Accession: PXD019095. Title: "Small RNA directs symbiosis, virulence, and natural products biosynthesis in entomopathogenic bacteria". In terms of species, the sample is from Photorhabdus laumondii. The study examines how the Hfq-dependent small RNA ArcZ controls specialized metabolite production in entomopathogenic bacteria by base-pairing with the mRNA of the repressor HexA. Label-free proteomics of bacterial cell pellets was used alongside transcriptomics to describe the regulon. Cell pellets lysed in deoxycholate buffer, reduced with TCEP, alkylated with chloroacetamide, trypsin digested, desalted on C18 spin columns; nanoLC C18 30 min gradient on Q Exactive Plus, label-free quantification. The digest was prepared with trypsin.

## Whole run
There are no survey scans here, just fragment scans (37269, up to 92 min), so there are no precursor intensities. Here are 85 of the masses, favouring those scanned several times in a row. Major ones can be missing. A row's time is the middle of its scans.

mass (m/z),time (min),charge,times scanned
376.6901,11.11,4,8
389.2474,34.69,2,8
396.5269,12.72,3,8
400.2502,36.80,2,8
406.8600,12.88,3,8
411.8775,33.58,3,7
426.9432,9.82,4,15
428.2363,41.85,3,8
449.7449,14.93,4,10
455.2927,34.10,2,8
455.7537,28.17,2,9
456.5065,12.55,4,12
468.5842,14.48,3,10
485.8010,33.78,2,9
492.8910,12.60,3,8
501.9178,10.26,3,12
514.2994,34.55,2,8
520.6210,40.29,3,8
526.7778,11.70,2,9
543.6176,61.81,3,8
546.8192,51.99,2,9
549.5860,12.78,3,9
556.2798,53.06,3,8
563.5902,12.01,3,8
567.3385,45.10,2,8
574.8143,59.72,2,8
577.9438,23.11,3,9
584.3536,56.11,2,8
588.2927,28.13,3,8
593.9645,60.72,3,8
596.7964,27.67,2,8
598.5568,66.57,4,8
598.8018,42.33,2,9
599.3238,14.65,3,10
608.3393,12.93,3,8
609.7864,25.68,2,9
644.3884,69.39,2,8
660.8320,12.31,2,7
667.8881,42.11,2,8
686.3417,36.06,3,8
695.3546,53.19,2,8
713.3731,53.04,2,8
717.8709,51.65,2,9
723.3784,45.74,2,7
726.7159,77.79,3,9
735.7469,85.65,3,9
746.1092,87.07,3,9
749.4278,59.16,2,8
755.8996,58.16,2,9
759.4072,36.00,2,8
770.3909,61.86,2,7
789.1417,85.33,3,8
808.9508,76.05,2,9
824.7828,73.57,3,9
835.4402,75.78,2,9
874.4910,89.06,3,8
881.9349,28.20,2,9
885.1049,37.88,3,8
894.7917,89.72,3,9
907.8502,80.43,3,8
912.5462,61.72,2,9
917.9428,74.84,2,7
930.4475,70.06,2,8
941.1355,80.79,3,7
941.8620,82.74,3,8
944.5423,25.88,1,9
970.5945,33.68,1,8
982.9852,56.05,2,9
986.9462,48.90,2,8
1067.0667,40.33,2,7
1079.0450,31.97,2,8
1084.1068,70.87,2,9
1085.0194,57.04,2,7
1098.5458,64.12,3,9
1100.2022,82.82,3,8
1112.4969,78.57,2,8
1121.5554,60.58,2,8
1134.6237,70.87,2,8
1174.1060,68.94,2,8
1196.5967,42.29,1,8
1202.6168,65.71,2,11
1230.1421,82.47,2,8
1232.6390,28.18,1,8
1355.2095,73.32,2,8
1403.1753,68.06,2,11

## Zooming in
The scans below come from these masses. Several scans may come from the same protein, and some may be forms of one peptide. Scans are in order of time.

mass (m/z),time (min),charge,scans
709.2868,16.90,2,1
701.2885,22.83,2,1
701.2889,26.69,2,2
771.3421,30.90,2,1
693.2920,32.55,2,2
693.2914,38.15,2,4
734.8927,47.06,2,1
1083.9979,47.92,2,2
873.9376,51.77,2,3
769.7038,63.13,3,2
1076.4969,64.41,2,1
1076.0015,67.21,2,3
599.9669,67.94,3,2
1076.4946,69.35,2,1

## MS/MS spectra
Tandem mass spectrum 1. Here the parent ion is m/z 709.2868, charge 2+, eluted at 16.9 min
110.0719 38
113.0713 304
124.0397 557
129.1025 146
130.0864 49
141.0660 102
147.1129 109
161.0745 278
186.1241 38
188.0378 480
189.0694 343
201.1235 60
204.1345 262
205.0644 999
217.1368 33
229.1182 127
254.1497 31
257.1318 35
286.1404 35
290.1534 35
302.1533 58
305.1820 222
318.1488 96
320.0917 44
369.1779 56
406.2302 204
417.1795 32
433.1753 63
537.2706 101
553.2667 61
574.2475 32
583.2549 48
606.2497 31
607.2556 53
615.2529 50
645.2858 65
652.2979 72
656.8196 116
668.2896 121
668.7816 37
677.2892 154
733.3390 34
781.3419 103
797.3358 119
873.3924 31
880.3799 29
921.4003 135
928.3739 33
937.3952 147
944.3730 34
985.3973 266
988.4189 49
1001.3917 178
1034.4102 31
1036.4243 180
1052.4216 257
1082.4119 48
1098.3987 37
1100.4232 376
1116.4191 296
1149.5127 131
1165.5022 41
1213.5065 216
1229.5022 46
Assigned peaks: 205.0644 b2; 1100.4232 y10; 985.3973 y9; 204.1345 y2; 305.1820 y3; 1213.5065 y11; 406.2302 y4; 1036.4243 y10-CH4SO; 677.2892 precursor-CH4SO++; 129.1025 y1-H2O; 921.4003 y9-CH4SO; 1149.5127 y11-CH4SO; 147.1129 y1; 781.3419 y7; 141.0660 b2-CH4SO; 537.2706 y5; 318.1488 b3; 652.2979 y6; 433.1753 b4; 369.1779 b4-CH4SO; 607.2556 y11++; 130.0864 y1-NH3; 1082.4119 y10-H2O; 320.0917 DGM[Oxidation] internal; 186.1241 y2-H2O; 290.1534 a3; 286.1404 IDG internal; 928.3739 y8; 254.1497 b3-CH4SO
Ranking:
  GM[Oxidation]IDGM[Oxidation]EDMTTGK	more likely than not
  GM[Oxidation]IDGMEDM[Oxidation]TTGK	less likely
From: Elongation factor G (fusA, Q7N9B2)

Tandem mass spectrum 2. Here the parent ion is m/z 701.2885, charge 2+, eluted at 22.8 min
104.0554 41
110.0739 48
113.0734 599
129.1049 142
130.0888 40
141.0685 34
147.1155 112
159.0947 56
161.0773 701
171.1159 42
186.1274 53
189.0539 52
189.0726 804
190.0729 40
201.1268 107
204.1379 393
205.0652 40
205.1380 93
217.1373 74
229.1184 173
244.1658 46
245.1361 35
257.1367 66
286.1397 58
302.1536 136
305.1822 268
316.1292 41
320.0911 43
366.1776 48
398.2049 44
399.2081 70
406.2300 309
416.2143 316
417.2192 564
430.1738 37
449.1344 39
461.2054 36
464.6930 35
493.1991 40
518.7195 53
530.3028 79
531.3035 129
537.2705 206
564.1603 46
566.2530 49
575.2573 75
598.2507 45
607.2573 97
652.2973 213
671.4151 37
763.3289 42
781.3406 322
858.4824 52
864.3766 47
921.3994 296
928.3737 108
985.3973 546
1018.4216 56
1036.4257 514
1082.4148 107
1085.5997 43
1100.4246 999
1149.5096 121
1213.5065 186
Assigned peaks: 1100.4246 y10; 985.3973 y9; 1036.4257 y10-CH4SO; 781.3406 y7; 406.2300 y4; 921.3994 y9-CH4SO; 305.1822 y3; 652.2973 y6; 537.2705 y5; 1213.5065 y11; 229.1184 ID internal; 129.1049 y1-H2O; 302.1536 b3; 1149.5096 y11-CH4SO; 147.1155 y1; 928.3737 y8; 201.1268 ID-CO internal; 1082.4148 y10-H2O; 607.2573 y11++; 575.2573 y11-CH4SO++; 217.1373 MI-CO internal; 286.1397 IDG internal; 186.1274 y2-H2O; 864.3766 y8-CH4SO; 598.2507 y11-H2O++; 320.0911 DGM[Oxidation] internal; 763.3289 y7-H2O; 130.0888 y1-NH3; 205.0652 GM[Oxidation] internal; 493.1991 y9++; 449.1344 DGM[Oxidation]E internal; 461.2054 y9-CH4SO++; 245.1361 MI internal; 464.6930 y8++
Ranking:
  GMIDGM[Oxidation]EDMTTGK	almost certain
From: Elongation factor G (fusA, Q7N9B2)

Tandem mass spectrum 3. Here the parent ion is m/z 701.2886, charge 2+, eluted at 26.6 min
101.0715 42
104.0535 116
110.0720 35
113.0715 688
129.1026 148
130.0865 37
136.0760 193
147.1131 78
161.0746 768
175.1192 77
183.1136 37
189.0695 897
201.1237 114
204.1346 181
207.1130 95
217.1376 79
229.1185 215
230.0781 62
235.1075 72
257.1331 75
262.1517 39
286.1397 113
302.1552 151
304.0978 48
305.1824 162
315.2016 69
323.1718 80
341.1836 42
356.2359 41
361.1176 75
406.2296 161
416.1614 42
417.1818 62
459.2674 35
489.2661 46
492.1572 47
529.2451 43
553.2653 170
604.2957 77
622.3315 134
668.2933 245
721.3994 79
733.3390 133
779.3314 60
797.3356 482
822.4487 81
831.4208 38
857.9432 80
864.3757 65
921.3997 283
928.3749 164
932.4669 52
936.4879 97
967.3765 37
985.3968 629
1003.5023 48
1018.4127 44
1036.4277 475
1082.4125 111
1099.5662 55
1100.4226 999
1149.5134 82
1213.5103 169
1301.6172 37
The same precursor as scan 2, but 4 min later. A modification may sit on another residue here, which would move the fragments between the two sites. The peaks in common include scan 2's b3, y1, y3, y4, y8, y9, y10 and y11.
Assigned peaks: 1100.4226 y10; 189.0695 b2; 161.0746 a2; 985.3968 y9; 797.3356 y7; 1036.4277 y10-CH4SO; 921.3997 y9-CH4SO; 668.2933 y6; 229.1185 ID internal; 204.1346 y2; 553.2653 y5; 1213.5103 y11; 928.3749 y8; 305.1824 y3; 406.2296 y4; 302.1552 b3; 129.1026 y1-H2O; 733.3390 y7-CH4SO; 104.0535 immonium M; 201.1237 ID-CO internal; 286.1397 IDG internal; 1082.4125 y10-H2O; 1149.5134 y11-CH4SO; 147.1131 y1; 604.2957 y6-CH4SO; 864.3757 y8-CH4SO; 417.1818 b4; 779.3314 y7-H2O; 304.0978 DGM internal; 489.2661 y5-CH4SO; 130.0865 y1-NH3
Ranking:
  GMIDGMEDM[Oxidation]TTGK	almost certain
From: Elongation factor G (fusA, Q7N9B2)

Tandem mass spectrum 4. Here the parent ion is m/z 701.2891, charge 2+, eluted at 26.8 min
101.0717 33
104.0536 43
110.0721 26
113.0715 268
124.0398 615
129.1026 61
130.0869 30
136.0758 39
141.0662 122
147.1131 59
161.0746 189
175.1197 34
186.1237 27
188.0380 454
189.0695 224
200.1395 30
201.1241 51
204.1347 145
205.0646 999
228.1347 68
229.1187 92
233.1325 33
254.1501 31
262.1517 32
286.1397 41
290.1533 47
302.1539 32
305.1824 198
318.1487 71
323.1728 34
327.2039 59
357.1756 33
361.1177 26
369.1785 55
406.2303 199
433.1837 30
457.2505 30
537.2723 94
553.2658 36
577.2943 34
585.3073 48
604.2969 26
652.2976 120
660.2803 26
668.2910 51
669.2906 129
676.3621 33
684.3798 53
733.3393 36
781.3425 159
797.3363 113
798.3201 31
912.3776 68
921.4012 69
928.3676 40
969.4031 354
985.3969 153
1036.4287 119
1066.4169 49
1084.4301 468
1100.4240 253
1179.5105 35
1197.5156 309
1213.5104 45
The same precursor as scan 3 and at about the same time. A modification may sit on another residue here, which would move the fragments between the two sites. The peaks in common include scan 3's y1, y2, y3 and y4.
Assigned peaks: 205.0646 b2; 1084.4301 y10; 969.4031 y9; 1197.5156 y11; 189.0695 GM internal; 406.2303 y4; 305.1824 y3; 161.0746 GM-CO internal; 781.3425 y7; 204.1347 y2; 669.2906 precursor-CH4SO++; 141.0662 b2-CH4SO; 652.2976 y6; 537.2723 y5; 229.1187 ID internal; 318.1487 b3; 912.3776 y8; 129.1026 y1-H2O; 147.1131 y1; 369.1785 b4-CH4SO; 201.1241 ID-CO internal; 1066.4169 y10-H2O; 290.1533 a3; 104.0536 immonium M; 286.1397 IDG internal; 1179.5105 y11-H2O; 254.1501 b3-CH4SO; 130.0869 y1-NH3; 186.1237 y2-H2O
Ranking:
  GM[Oxidation]IDGMEDMTTGK	almost certain
From: Elongation factor G (fusA, Q7N9B2)

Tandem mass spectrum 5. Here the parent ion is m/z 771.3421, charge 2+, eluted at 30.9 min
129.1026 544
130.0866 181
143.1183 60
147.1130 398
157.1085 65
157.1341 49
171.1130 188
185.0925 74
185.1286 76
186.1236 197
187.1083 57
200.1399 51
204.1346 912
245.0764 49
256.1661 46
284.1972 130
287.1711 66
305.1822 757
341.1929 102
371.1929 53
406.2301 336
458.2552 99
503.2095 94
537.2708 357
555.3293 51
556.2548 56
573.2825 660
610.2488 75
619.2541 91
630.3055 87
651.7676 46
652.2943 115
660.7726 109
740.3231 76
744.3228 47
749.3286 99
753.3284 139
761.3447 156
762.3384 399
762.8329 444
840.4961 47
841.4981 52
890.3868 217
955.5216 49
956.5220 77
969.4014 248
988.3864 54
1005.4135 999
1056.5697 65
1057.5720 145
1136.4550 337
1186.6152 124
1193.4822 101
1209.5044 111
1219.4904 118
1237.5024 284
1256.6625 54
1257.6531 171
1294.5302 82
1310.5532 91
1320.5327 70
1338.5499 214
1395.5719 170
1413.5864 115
Compared with scan 4, this peptide measures about 140.11 Da heavier. Recurring here: scan 4's y1, y2, y3, y4, y5, y6 and y9. Moved by the same mass: that scan's b3 to 458.2552 (b4 here).
Assigned peaks: 1005.4135 b9; 204.1346 y2; 305.1822 y3; 573.2825 b5; 129.1026 y1-H2O; 762.8329 precursor-NH3++; 762.3384 precursor-H2O++; 147.1130 y1; 537.2708 y5; 1136.4550 b10; 406.2301 y4; 1237.5024 b11; 969.4014 y9; 890.3868 b8; 1338.5499 b12; 186.1236 y2-H2O; 130.0866 y1-NH3; 1395.5719 b13; 761.3447 b7; 1219.4904 b11-H2O; 652.2943 y6; 1209.5044 a11; 660.7726 b12-H2O++; 458.2552 b4; 503.2095 b9++; 619.2541 b11++; 1310.5532 y12-H2O; 630.3055 b6; 610.2488 b11-H2O++; 1320.5327 b12-H2O; 287.1711 y3-H2O; 187.1083 y2-NH3; 556.2548 b5-NH3; 988.3864 b9-NH3; 245.0764 ED internal; 744.3228 b7-NH3
Ranking:
  RGMIDGMEDMTTGK	almost certain
From: Elongation factor G (fusA, Q7N9B2)

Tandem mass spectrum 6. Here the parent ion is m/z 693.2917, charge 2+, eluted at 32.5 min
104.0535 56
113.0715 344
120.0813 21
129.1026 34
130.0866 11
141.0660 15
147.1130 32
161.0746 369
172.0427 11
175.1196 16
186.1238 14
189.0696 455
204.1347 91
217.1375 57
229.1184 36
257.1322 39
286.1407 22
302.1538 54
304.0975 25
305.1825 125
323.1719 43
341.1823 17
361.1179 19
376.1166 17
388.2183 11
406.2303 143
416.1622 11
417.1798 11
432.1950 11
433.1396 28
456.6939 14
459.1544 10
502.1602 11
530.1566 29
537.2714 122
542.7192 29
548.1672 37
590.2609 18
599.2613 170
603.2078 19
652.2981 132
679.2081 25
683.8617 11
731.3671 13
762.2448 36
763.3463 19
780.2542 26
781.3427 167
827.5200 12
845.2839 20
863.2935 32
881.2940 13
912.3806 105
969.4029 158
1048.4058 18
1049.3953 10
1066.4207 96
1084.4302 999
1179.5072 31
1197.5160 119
Relative to scan 2, this peptide measures about 15.99 Da lighter. Shared peaks include that scan's b3, y1, y3, y4, y5, y6 and y7. Shifted by that mass, divided by the ion's charge: that scan's y8 to 912.3806, y8++ to 456.6939, y9 to 969.4029, y10 to 1084.4302, y11 to 1197.5160.
Assigned peaks: 1084.4302 y10; 189.0696 b2; 161.0746 a2; 599.2613 y11++; 781.3427 y7; 969.4029 y9; 406.2303 y4; 652.2981 y6; 305.1825 y3; 537.2714 y5; 1197.5160 y11; 912.3806 y8; 1066.4207 y10-H2O; 204.1347 y2; 104.0535 immonium M; 302.1538 b3; 229.1184 ID internal; 129.1026 y1-H2O; 147.1130 y1; 1179.5072 y11-H2O; 542.7192 y10++; 433.1396 DGME internal; 304.0975 DGM internal; 286.1407 IDG internal; 590.2609 y11-H2O++; 376.1166 MED internal; 186.1238 y2-H2O; 456.6939 y8++; 130.0866 y1-NH3; 417.1798 b4; 388.2183 y4-H2O
Ranking:
  GMIDGMEDMTTGK	almost certain
From: Elongation factor G (fusA, Q7N9B2)

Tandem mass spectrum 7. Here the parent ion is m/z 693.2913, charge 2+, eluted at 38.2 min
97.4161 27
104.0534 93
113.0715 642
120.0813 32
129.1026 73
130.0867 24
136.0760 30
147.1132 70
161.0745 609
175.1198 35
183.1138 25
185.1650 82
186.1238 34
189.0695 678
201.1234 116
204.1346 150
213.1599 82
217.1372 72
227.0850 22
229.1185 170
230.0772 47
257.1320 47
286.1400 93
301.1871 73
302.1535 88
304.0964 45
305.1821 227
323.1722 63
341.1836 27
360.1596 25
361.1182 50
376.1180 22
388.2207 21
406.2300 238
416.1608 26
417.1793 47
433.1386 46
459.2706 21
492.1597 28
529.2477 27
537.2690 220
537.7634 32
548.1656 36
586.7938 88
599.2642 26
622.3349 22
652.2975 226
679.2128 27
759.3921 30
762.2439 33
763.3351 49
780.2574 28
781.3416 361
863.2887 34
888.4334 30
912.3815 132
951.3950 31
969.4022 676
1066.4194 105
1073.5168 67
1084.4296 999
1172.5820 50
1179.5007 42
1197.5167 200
Same precursor as scan 6, but 6 min later. Recurring here: that scan's y5, y6, y7, y8, y9, y10, y11 and y11++.
Assigned peaks: 1084.4296 y10; 189.0695 b2; 969.4022 y9; 161.0745 a2; 781.3416 y7; 406.2300 y4; 305.1821 y3; 652.2975 y6; 537.2690 y5; 1197.5167 y11; 229.1185 ID internal; 204.1346 y2; 912.3815 y8; 201.1234 ID-CO internal; 1066.4194 y10-H2O; 286.1400 IDG internal; 104.0534 immonium M; 302.1535 b3; 129.1026 y1-H2O; 147.1132 y1; 763.3351 y7-H2O; 417.1793 b4; 433.1386 DGME internal; 304.0964 DGM internal; 1179.5007 y11-H2O; 186.1238 y2-H2O; 951.3950 y9-H2O; 599.2642 y11++; 360.1596 MID internal; 130.0867 y1-NH3; 376.1180 MED internal; 388.2207 y4-H2O
Ranking:
  GMIDGMEDMTTGK	almost certain
From: Elongation factor G (fusA, Q7N9B2)

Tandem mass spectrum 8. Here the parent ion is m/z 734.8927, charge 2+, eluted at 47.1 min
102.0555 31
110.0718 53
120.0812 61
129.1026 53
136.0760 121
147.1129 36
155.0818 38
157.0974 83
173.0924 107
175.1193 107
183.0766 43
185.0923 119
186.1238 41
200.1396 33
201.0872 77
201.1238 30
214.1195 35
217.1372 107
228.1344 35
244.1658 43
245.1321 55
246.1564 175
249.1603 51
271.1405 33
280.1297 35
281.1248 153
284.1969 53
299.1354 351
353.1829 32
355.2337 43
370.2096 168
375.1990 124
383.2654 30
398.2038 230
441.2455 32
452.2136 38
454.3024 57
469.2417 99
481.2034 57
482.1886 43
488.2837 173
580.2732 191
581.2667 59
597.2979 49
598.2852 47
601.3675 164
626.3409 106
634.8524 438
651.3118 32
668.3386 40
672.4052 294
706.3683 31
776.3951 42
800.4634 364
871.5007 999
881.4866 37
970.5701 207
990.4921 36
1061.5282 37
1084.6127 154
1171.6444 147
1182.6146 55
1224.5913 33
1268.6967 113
Assigned peaks: 871.5007 y8; 634.8524 y12++; 800.4634 y7; 299.1354 PSN internal; 672.4052 y6; 398.2038 PSNV internal; 970.5701 y9; 580.2732 b6-H2O; 246.1564 y2; 488.2837 y4; 370.2096 VAQA internal; 601.3675 y5; 1084.6127 y10; 281.1248 PSN-H2O internal; 1171.6444 y11; 375.1990 y3; 185.0923 PS internal; 1268.6967 y12; 173.0924 a2; 175.1193 y1; 626.3409 y12-NH3++; 469.2417 PSNVA internal; 157.0974 PS-CO internal; 201.0872 b2; 581.2667 b6-H2O iso1; 481.2034 b5-H2O; 597.2979 PSNVAQ internal; 598.2852 b6; 482.1886 b5-NH3; 183.0766 b2-H2O; 186.1238 NV-CO internal; 214.1195 NV internal; 280.1297 b3-H2O; 271.1405 AQA internal; 651.3118 b7-H2O; 102.0555 a1
Ranking:
  EAPSNVAQAIIEAR	almost certain
From: Elongation factor G (fusA, Q7N9B2)

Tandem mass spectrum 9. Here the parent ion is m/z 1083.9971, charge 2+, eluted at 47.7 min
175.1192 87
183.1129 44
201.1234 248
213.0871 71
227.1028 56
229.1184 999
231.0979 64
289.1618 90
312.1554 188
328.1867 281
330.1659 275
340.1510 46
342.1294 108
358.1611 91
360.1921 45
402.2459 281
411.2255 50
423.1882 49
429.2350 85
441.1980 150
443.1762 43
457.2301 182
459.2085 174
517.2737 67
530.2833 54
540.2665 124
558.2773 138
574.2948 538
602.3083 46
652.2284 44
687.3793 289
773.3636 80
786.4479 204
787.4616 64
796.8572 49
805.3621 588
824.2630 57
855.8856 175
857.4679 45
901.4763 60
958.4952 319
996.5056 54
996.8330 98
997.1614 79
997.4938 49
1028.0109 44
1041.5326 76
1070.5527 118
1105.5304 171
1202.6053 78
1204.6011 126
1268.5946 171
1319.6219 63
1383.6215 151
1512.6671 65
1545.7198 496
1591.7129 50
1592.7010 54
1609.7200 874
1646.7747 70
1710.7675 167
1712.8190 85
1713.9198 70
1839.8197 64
Assigned peaks: 229.1184 b2; 1609.7200 y14; 805.3621 y14++; 574.2948 y5; 1545.7198 y14-CH4SO; 958.4952 y9; 687.3793 y6; 328.1867 b3; 402.2459 y3; 330.1659 VET internal; 201.1234 a2; 786.4479 y7; 312.1554 VET-H2O internal; 457.2301 b4; 855.8856 y15++; 459.2085 EVET internal; 1268.5946 y11; 1105.5304 y10; 1710.7675 y15; 1383.6215 y12; 558.2773 b5; 1204.6011 y11-CH4SO; 540.2665 b5-H2O; 342.1294 PED internal; 358.1611 EVE internal; 289.1618 y2; 175.1192 y1; 429.2350 a4; 773.3636 y14-CH4SO++; 1041.5326 y10-CH4SO; 213.0871 ET-H2O internal; 1646.7747 y15-CH4SO; 517.2737 y4; 1512.6671 y13; 231.0979 ET internal; 1839.8197 y16; 787.4616 y7 iso1; 1319.6219 y12-CH4SO; 901.4763 y8; 227.1028 PE internal; 530.2833 a5; 1592.7010 y14-NH3; 1591.7129 y14-H2O; 340.1510 EVE-H2O internal; 652.2284 PEDYM[Oxidation] internal; 443.1762 TPED internal
Ranking:
  VEVETPEDYM[Oxidation]GDVIGDLNR	almost certain
From: Elongation factor G (fusA, Q7N9B2)

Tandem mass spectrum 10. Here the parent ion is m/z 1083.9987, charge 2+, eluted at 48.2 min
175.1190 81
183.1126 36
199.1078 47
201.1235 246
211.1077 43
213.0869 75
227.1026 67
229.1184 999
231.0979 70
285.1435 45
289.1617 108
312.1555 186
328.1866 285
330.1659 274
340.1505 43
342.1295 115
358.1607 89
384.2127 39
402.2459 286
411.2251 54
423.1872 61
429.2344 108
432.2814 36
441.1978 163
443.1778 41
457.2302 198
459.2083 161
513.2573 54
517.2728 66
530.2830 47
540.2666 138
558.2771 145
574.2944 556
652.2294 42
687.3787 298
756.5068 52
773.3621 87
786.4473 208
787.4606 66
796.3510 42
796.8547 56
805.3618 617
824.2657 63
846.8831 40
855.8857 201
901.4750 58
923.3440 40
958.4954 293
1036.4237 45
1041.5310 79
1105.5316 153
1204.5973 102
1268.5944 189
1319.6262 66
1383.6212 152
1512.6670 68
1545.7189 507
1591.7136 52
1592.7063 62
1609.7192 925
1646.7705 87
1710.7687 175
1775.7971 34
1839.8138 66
Same precursor as scan 9 and at about the same time. Shared peaks include scan 9's y11, y12, y13, y14, y14++, y15, y15++ and y16.
Assigned peaks: 229.1184 b2; 1609.7192 y14; 805.3618 y14++; 574.2944 y5; 1545.7189 y14-CH4SO; 687.3787 y6; 958.4954 y9; 402.2459 y3; 328.1866 b3; 330.1659 VET internal; 201.1235 a2; 786.4473 y7; 855.8857 y15++; 457.2302 b4; 1268.5944 y11; 312.1555 VET-H2O internal; 1710.7687 y15; 459.2083 EVET internal; 1105.5316 y10; 1383.6212 y12; 558.2771 b5; 540.2666 b5-H2O; 342.1295 PED internal; 429.2344 a4; 289.1617 y2; 1204.5973 y11-CH4SO; 358.1607 EVE internal; 773.3621 y14-CH4SO++; 1646.7705 y15-CH4SO; 175.1190 y1; 1041.5310 y10-CH4SO; 213.0869 ET-H2O internal; 231.0979 ET internal; 1512.6670 y13; 227.1026 PE internal; 787.4606 y7 iso1; 517.2728 y4; 1839.8138 y16; 1319.6262 y12-CH4SO; 1592.7063 y14-H2O iso1; 901.4750 y8; 796.8547 y14-NH3++; 1591.7136 y14-H2O; 530.2830 a5; 199.1078 TP internal; 211.1077 b2-H2O; 340.1505 EVE-H2O internal; 652.2294 PEDYM[Oxidation] internal; 796.3510 y14-H2O++; 443.1778 TPED internal; 846.8831 y15-H2O++; 1775.7971 y16-CH4SO
Ranking:
  VEVETPEDYM[Oxidation]GDVIGDLNR	almost certain
From: Elongation factor G (fusA, Q7N9B2)

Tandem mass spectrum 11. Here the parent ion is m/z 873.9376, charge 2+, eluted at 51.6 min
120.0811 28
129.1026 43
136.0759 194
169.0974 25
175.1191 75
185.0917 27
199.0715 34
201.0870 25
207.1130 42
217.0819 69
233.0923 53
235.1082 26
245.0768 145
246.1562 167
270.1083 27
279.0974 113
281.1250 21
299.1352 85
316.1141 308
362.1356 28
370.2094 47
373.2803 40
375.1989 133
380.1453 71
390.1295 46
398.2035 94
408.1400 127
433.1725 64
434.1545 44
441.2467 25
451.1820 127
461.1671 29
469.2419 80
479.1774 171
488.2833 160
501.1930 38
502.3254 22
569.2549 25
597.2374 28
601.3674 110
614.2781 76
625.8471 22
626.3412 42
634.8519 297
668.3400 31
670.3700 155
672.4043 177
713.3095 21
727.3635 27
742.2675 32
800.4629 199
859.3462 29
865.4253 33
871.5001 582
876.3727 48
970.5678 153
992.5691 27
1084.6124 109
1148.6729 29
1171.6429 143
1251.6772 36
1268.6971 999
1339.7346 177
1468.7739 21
Against scan 8, the neutral mass is about 278.09 Da heavier. Shared peaks include scan 8's y6, y7, y8, y9, y10, y11, y12 and y12++. Shifted by that mass: that scan's b2 to 479.1774 (b4 here), b6 to 876.3727 (b8 here).
Assigned peaks: 1268.6971 y12; 871.5001 y8; 316.1141 N[Deamidated]EA internal; 634.8519 y12++; 800.4629 y7; 136.0759 immonium Y; 672.4043 y6; 1339.7346 y13; 479.1774 b4; 246.1562 y2; 488.2833 y4; 670.3700 y13++; 970.5678 y9; 245.0768 N[Deamidated]E internal; 1171.6429 y11; 375.1989 y3; 408.1400 b3; 451.1820 a4; 279.0974 b2; 601.3674 y5; 1084.6124 y10; 398.2035 PSNV internal; 299.1352 PSN internal; 469.2419 PSNVA internal; 175.1191 y1; 380.1453 a3; 217.0819 N[Deamidated]E-CO internal; 876.3727 b8; 370.2094 VAQA internal; 390.1295 b3-H2O; 626.3412 y12-NH3++; 1251.6772 y12-NH3; 865.4253 precursor-NH3++; 859.3462 b8-NH3; 461.1671 b4-H2O; 185.0917 PS internal; 169.0974 AP internal; 201.0870 EA internal; 625.8471 y12-H2O++; 1468.7739 y14; 281.1250 PSN-H2O internal
Ranking:
  YN[Deamidated]EAPSNVAQAIIEAR	almost certain
From: Elongation factor G (fusA, Q7N9B2)

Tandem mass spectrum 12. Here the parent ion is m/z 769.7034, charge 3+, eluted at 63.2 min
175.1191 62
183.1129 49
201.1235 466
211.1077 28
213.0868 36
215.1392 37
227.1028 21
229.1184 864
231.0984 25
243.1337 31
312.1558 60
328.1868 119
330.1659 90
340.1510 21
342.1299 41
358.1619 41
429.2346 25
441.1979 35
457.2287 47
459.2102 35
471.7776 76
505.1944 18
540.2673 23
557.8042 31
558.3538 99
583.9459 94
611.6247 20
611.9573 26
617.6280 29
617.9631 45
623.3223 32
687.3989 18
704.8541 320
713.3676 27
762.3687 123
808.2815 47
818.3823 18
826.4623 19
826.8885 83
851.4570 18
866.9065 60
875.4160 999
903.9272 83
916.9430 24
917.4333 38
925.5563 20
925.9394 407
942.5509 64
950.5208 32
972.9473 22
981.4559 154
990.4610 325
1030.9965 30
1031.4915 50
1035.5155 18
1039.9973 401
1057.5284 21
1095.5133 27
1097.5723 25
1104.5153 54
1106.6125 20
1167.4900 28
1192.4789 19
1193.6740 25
Relative to scan 10, the neutral mass is about 140.11 Da heavier. Shared peaks include that scan's b2, b3, b4 and y1. Shifted by that mass, divided by the ion's charge: scan 10's y14++ to 875.4160 (y15++ here), y15++ to 925.9394 (y16++ here).
Assigned peaks: 875.4160 y15++; 229.1184 b2; 201.1235 a2; 925.9394 y16++; 1039.9973 y18++; 990.4610 y17++; 704.8541 y12++; 981.4559 y17-H2O++; 762.3687 y13++; 328.1868 b3; 330.1659 VET internal; 826.8885 y14++; 471.7776 y8++; 942.5509 y8; 175.1191 y1; 312.1558 VET-H2O internal; 866.9065 y15-NH3++; 1104.5153 y19++; 1031.4915 y18-H2O++ iso1; 457.2287 b4; 342.1299 PED internal; 358.1619 EVE internal; 917.4333 y16-NH3++; 213.0868 ET-H2O internal; 459.2102 EVET internal; 623.3223 y11++; 557.8042 y10++; 1030.9965 y18-H2O++; 211.1077 b2-H2O; 1095.5133 y19-H2O++; 713.3676 y6-NH3; 1097.5723 y10-NH3; 231.0984 ET internal; 429.2346 a4; 540.2673 b5-H2O; 227.1028 PE internal; 340.1510 EVE-H2O internal; 818.3823 y14-NH3++; 505.1944 PEDY internal
Ranking:
  VEVETPEDYMGDVIGDLNRR	almost certain
From: Elongation factor G (fusA, Q7N9B2)

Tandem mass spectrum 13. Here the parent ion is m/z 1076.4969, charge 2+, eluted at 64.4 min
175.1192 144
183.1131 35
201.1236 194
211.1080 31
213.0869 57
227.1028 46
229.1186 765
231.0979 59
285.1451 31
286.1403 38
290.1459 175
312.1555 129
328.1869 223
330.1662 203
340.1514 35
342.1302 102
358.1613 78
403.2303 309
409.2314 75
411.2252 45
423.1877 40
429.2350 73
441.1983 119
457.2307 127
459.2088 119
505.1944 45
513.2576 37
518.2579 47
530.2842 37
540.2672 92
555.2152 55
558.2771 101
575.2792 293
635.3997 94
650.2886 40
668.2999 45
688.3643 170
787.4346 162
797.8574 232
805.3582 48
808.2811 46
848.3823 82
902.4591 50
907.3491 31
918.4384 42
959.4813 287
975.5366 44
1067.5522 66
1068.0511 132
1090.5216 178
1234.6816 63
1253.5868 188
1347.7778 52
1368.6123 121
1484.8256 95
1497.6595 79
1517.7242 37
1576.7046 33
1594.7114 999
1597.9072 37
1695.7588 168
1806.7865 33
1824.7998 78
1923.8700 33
Relative to scan 9, the neutral mass is about 15.00 Da lighter. Shared peaks include scan 9's b2, b3, b4, b5 and y1. Shifted by that mass: that scan's y10 to 1090.5216, y11 to 1253.5868, y12 to 1368.6123, y13 to 1497.6595, y14 to 1594.7114.
Assigned peaks: 1594.7114 y14; 229.1186 b2; 403.2303 y3; 575.2792 y5; 959.4813 y9; 797.8574 y14++; 328.1869 b3; 330.1662 VET internal; 201.1236 a2; 1253.5868 y11; 1090.5216 y10; 290.1459 y2; 688.3643 y6; 1695.7588 y15; 787.4346 y7; 175.1192 y1; 312.1555 VET-H2O internal; 457.2307 b4; 1368.6123 y12; 459.2088 EVET internal; 342.1302 PED internal; 558.2771 b5; 540.2672 b5-H2O; 848.3823 y15++; 1497.6595 y13; 358.1613 EVE internal; 1824.7998 y16; 429.2350 a4; 231.0979 ET internal; 213.0869 ET-H2O internal; 902.4591 y8; 518.2579 y4; 227.1028 PE internal; 505.1944 PEDY internal; 286.1403 IGD internal; 530.2842 a5; 340.1514 EVE-H2O internal; 1576.7046 y14-H2O; 1806.7865 y16-H2O; 1923.8700 y17; 211.1080 b2-H2O
Ranking:
  VEVETPEDYMGDVIGDLN[Deamidated]R	almost certain
From: Elongation factor G (fusA, Q7N9B2)

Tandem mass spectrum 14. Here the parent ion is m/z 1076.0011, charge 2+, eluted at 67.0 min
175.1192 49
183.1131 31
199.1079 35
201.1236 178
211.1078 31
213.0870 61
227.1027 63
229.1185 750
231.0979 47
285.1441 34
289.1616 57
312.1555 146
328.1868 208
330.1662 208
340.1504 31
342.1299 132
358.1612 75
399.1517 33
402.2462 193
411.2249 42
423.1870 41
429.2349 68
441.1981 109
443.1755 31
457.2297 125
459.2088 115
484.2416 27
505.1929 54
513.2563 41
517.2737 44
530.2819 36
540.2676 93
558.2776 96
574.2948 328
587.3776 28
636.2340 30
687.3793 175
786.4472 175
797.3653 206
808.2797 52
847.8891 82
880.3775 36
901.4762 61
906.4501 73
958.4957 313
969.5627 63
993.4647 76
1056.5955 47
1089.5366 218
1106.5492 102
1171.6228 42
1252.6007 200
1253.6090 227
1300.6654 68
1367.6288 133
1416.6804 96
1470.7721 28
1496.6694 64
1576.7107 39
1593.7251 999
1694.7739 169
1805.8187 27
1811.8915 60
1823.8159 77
Relative to scan 13, the neutral mass is about 0.99 Da lighter. Recurring here: scan 13's b2, b3, b4, b5 and y1. Moved by the same mass: scan 13's y2 to 289.1616, y3 to 402.2462, y4 to 517.2737, y5 to 574.2948, y6 to 687.3793.
Assigned peaks: 1593.7251 y14; 229.1185 b2; 574.2948 y5; 958.4957 y9; 1253.6090 y11 iso1; 1089.5366 y10; 330.1662 VET internal; 328.1868 b3; 797.3653 y14++; 1252.6007 y11; 402.2462 y3; 201.1236 a2; 687.3793 y6; 786.4472 y7; 1694.7739 y15; 312.1555 VET-H2O internal; 1367.6288 y12; 342.1299 PED internal; 457.2297 b4; 459.2088 EVET internal; 558.2776 b5; 540.2676 b5-H2O; 847.8891 y15++; 1823.8159 y16; 358.1612 EVE internal; 429.2349 a4; 1496.6694 y13; 227.1027 PE internal; 901.4762 y8; 213.0870 ET-H2O internal; 289.1616 y2; 505.1929 PEDY internal; 175.1192 y1; 231.0979 ET internal; 517.2737 y4; 1576.7107 y14-NH3; 530.2819 a5; 199.1079 TP internal; 340.1504 EVE-H2O internal; 443.1755 TPED internal; 211.1078 b2-H2O; 636.2340 PEDYM internal; 1805.8187 y16-H2O
Ranking:
  VEVETPEDYMGDVIGDLNR	almost certain
From: Elongation factor G (fusA, Q7N9B2)

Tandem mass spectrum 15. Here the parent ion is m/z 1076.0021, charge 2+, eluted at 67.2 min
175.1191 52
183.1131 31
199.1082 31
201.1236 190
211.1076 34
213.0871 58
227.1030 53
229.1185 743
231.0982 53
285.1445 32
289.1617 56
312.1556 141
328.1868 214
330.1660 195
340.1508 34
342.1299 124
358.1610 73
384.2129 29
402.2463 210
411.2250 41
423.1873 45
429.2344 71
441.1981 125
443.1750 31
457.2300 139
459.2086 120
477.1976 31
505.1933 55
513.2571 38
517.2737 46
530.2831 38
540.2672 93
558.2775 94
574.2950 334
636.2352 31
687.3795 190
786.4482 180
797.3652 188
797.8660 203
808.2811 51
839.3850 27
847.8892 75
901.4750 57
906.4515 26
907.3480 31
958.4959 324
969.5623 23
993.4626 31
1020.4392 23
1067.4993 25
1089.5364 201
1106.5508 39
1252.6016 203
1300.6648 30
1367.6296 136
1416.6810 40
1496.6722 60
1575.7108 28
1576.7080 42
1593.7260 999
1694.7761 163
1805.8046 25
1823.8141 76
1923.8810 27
The same precursor as scan 14 and at about the same time. The peaks in common include scan 14's y11, y12, y13, y14, y14++, y15, y15++ and y16.
Assigned peaks: 1593.7260 y14; 229.1185 b2; 574.2950 y5; 958.4959 y9; 328.1868 b3; 402.2463 y3; 797.8660 y14++ iso1; 1252.6016 y11; 1089.5364 y10; 330.1660 VET internal; 201.1236 a2; 687.3795 y6; 797.3652 y14++; 786.4482 y7; 1694.7761 y15; 312.1556 VET-H2O internal; 457.2300 b4; 1367.6296 y12; 342.1299 PED internal; 459.2086 EVET internal; 558.2775 b5; 540.2672 b5-H2O; 1823.8141 y16; 847.8892 y15++; 358.1610 EVE internal; 429.2344 a4; 1496.6722 y13; 213.0871 ET-H2O internal; 901.4750 y8; 289.1617 y2; 505.1933 PEDY internal; 231.0982 ET internal; 227.1030 PE internal; 175.1191 y1; 517.2737 y4; 1576.7080 y14-NH3; 530.2831 a5; 211.1076 b2-H2O; 340.1508 EVE-H2O internal; 199.1082 TP internal; 443.1750 TPED internal; 636.2352 PEDYM internal; 1575.7108 y14-H2O; 1805.8046 y16-H2O
Ranking:
  VEVETPEDYMGDVIGDLNR	almost certain
From: Elongation factor G (fusA, Q7N9B2)

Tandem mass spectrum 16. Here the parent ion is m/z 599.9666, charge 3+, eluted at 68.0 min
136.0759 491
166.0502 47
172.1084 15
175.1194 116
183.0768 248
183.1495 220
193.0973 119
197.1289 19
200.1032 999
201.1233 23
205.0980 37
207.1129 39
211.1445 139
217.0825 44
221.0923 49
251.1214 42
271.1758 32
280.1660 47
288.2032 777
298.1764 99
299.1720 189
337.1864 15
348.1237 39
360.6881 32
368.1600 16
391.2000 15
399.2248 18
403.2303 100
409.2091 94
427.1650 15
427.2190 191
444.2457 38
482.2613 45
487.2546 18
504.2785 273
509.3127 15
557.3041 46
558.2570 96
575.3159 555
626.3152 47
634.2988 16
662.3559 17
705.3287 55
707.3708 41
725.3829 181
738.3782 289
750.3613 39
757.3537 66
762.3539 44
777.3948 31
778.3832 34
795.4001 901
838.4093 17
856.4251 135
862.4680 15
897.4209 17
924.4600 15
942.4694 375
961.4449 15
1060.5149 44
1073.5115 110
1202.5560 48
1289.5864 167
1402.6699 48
Assigned peaks: 200.1032 b2; 795.4001 y7; 288.2032 y2; 575.3159 y5; 136.0759 immonium Y; 942.4694 y8; 738.3782 y6; 504.2785 y4; 183.0768 b2-NH3; 183.1495 PL-CO internal; 427.2190 PLSE internal; 299.1720 b3; 725.3829 b7; 1289.5864 y11; 211.1445 PL internal; 856.4251 b8; 193.0973 GY-CO internal; 175.1194 y1; 1073.5115 y9; 403.2303 y3; 298.1764 PLS internal; 558.2570 PLSEM internal; 705.3287 PLSEMF internal; 221.0923 GY internal; 1202.5560 y10; 1402.6699 y12; 280.1660 PLS-H2O internal; 557.3041 y5-H2O; 217.0825 SE internal; 1060.5149 b10; 707.3708 b7-H2O; 348.1237 SEM internal; 750.3613 y13++; 205.0980 FG internal; 271.1758 a3; 360.6881 y6-H2O++; 777.3948 y7-H2O; 201.1233 LS internal; 197.1289 VP internal; 487.2546 y4-NH3; 838.4093 b8-H2O; 368.1600 FGY internal; 509.3127 b5; 172.1084 a2; 924.4600 y8-H2O
Ranking:
  AQVPLSEMFGYATDLR	almost certain
From: Elongation factor G (fusA, Q7N9B2)

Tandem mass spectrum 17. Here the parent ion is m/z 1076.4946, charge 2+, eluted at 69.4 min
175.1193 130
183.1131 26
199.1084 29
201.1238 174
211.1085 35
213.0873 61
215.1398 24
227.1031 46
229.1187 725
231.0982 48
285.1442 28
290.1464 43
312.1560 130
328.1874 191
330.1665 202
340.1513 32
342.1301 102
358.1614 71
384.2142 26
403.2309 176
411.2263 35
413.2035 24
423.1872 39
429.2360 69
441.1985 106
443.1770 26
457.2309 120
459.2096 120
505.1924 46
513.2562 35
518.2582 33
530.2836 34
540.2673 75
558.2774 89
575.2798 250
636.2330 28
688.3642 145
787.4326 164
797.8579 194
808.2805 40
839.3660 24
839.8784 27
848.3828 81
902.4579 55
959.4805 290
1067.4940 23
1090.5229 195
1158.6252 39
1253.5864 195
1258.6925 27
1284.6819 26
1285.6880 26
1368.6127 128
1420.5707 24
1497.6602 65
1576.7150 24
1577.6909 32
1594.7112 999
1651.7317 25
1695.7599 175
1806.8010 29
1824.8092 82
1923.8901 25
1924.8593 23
The same precursor as scan 13, but 5 min later. Shared peaks include scan 13's y11, y12, y13, y14, y14++, y15, y15++ and y16.
Assigned peaks: 1594.7112 y14; 229.1187 b2; 959.4805 y9; 575.2798 y5; 330.1665 VET internal; 1090.5229 y10; 1253.5864 y11; 797.8579 y14++; 328.1874 b3; 403.2309 y3; 1695.7599 y15; 201.1238 a2; 787.4326 y7; 688.3642 y6; 312.1560 VET-H2O internal; 175.1193 y1; 1368.6127 y12; 459.2096 EVET internal; 457.2309 b4; 342.1301 PED internal; 558.2774 b5; 1824.8092 y16; 848.3828 y15++; 540.2673 b5-H2O; 358.1614 EVE internal; 429.2360 a4; 1497.6602 y13; 213.0873 ET-H2O internal; 902.4579 y8; 231.0982 ET internal; 227.1031 PE internal; 505.1924 PEDY internal; 290.1464 y2; 211.1085 b2-H2O; 530.2836 a5; 518.2582 y4; 340.1513 EVE-H2O internal; 199.1084 TP internal; 1806.8010 y16-H2O; 636.2330 PEDYM internal; 443.1770 TPED internal; 1067.4940 precursor-H2O++
Ranking:
  VEVETPEDYMGDVIGDLN[Deamidated]R	almost certain
From: Elongation factor G (fusA, Q7N9B2)

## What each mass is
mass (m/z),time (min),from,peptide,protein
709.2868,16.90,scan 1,GM[Oxidation]IDGM[Oxidation]EDMTTGK (site uncertain),fusA
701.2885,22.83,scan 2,GMIDGM[Oxidation]EDMTTGK,fusA
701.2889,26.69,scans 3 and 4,GM[Oxidation]IDGMEDMTTGK,fusA
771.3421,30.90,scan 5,RGMIDGMEDMTTGK,fusA
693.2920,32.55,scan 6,GMIDGMEDMTTGK,fusA
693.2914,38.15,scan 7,GMIDGMEDMTTGK,fusA
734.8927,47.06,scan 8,EAPSNVAQAIIEAR,fusA
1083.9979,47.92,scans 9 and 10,VEVETPEDYM[Oxidation]GDVIGDLNR,fusA
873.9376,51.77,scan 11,YN[Deamidated]EAPSNVAQAIIEAR,fusA
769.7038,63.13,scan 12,VEVETPEDYMGDVIGDLNRR,fusA
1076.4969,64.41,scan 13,VEVETPEDYMGDVIGDLN[Deamidated]R,fusA
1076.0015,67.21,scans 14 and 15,VEVETPEDYMGDVIGDLNR,fusA
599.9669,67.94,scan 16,AQVPLSEMFGYATDLR,fusA
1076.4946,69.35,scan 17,VEVETPEDYMGDVIGDLN[Deamidated]R,fusA

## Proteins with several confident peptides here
- Scans 1, 2, 3, 4, 5, 6, 7, 8, 9, 10, 11, 12, 13, 14, 15, 16 and 17: 7 peptides of Elongation factor G (fusA, Q7N9B2). These scans cover residues 616-649, 653-668 and 684-699 of its 702 residues.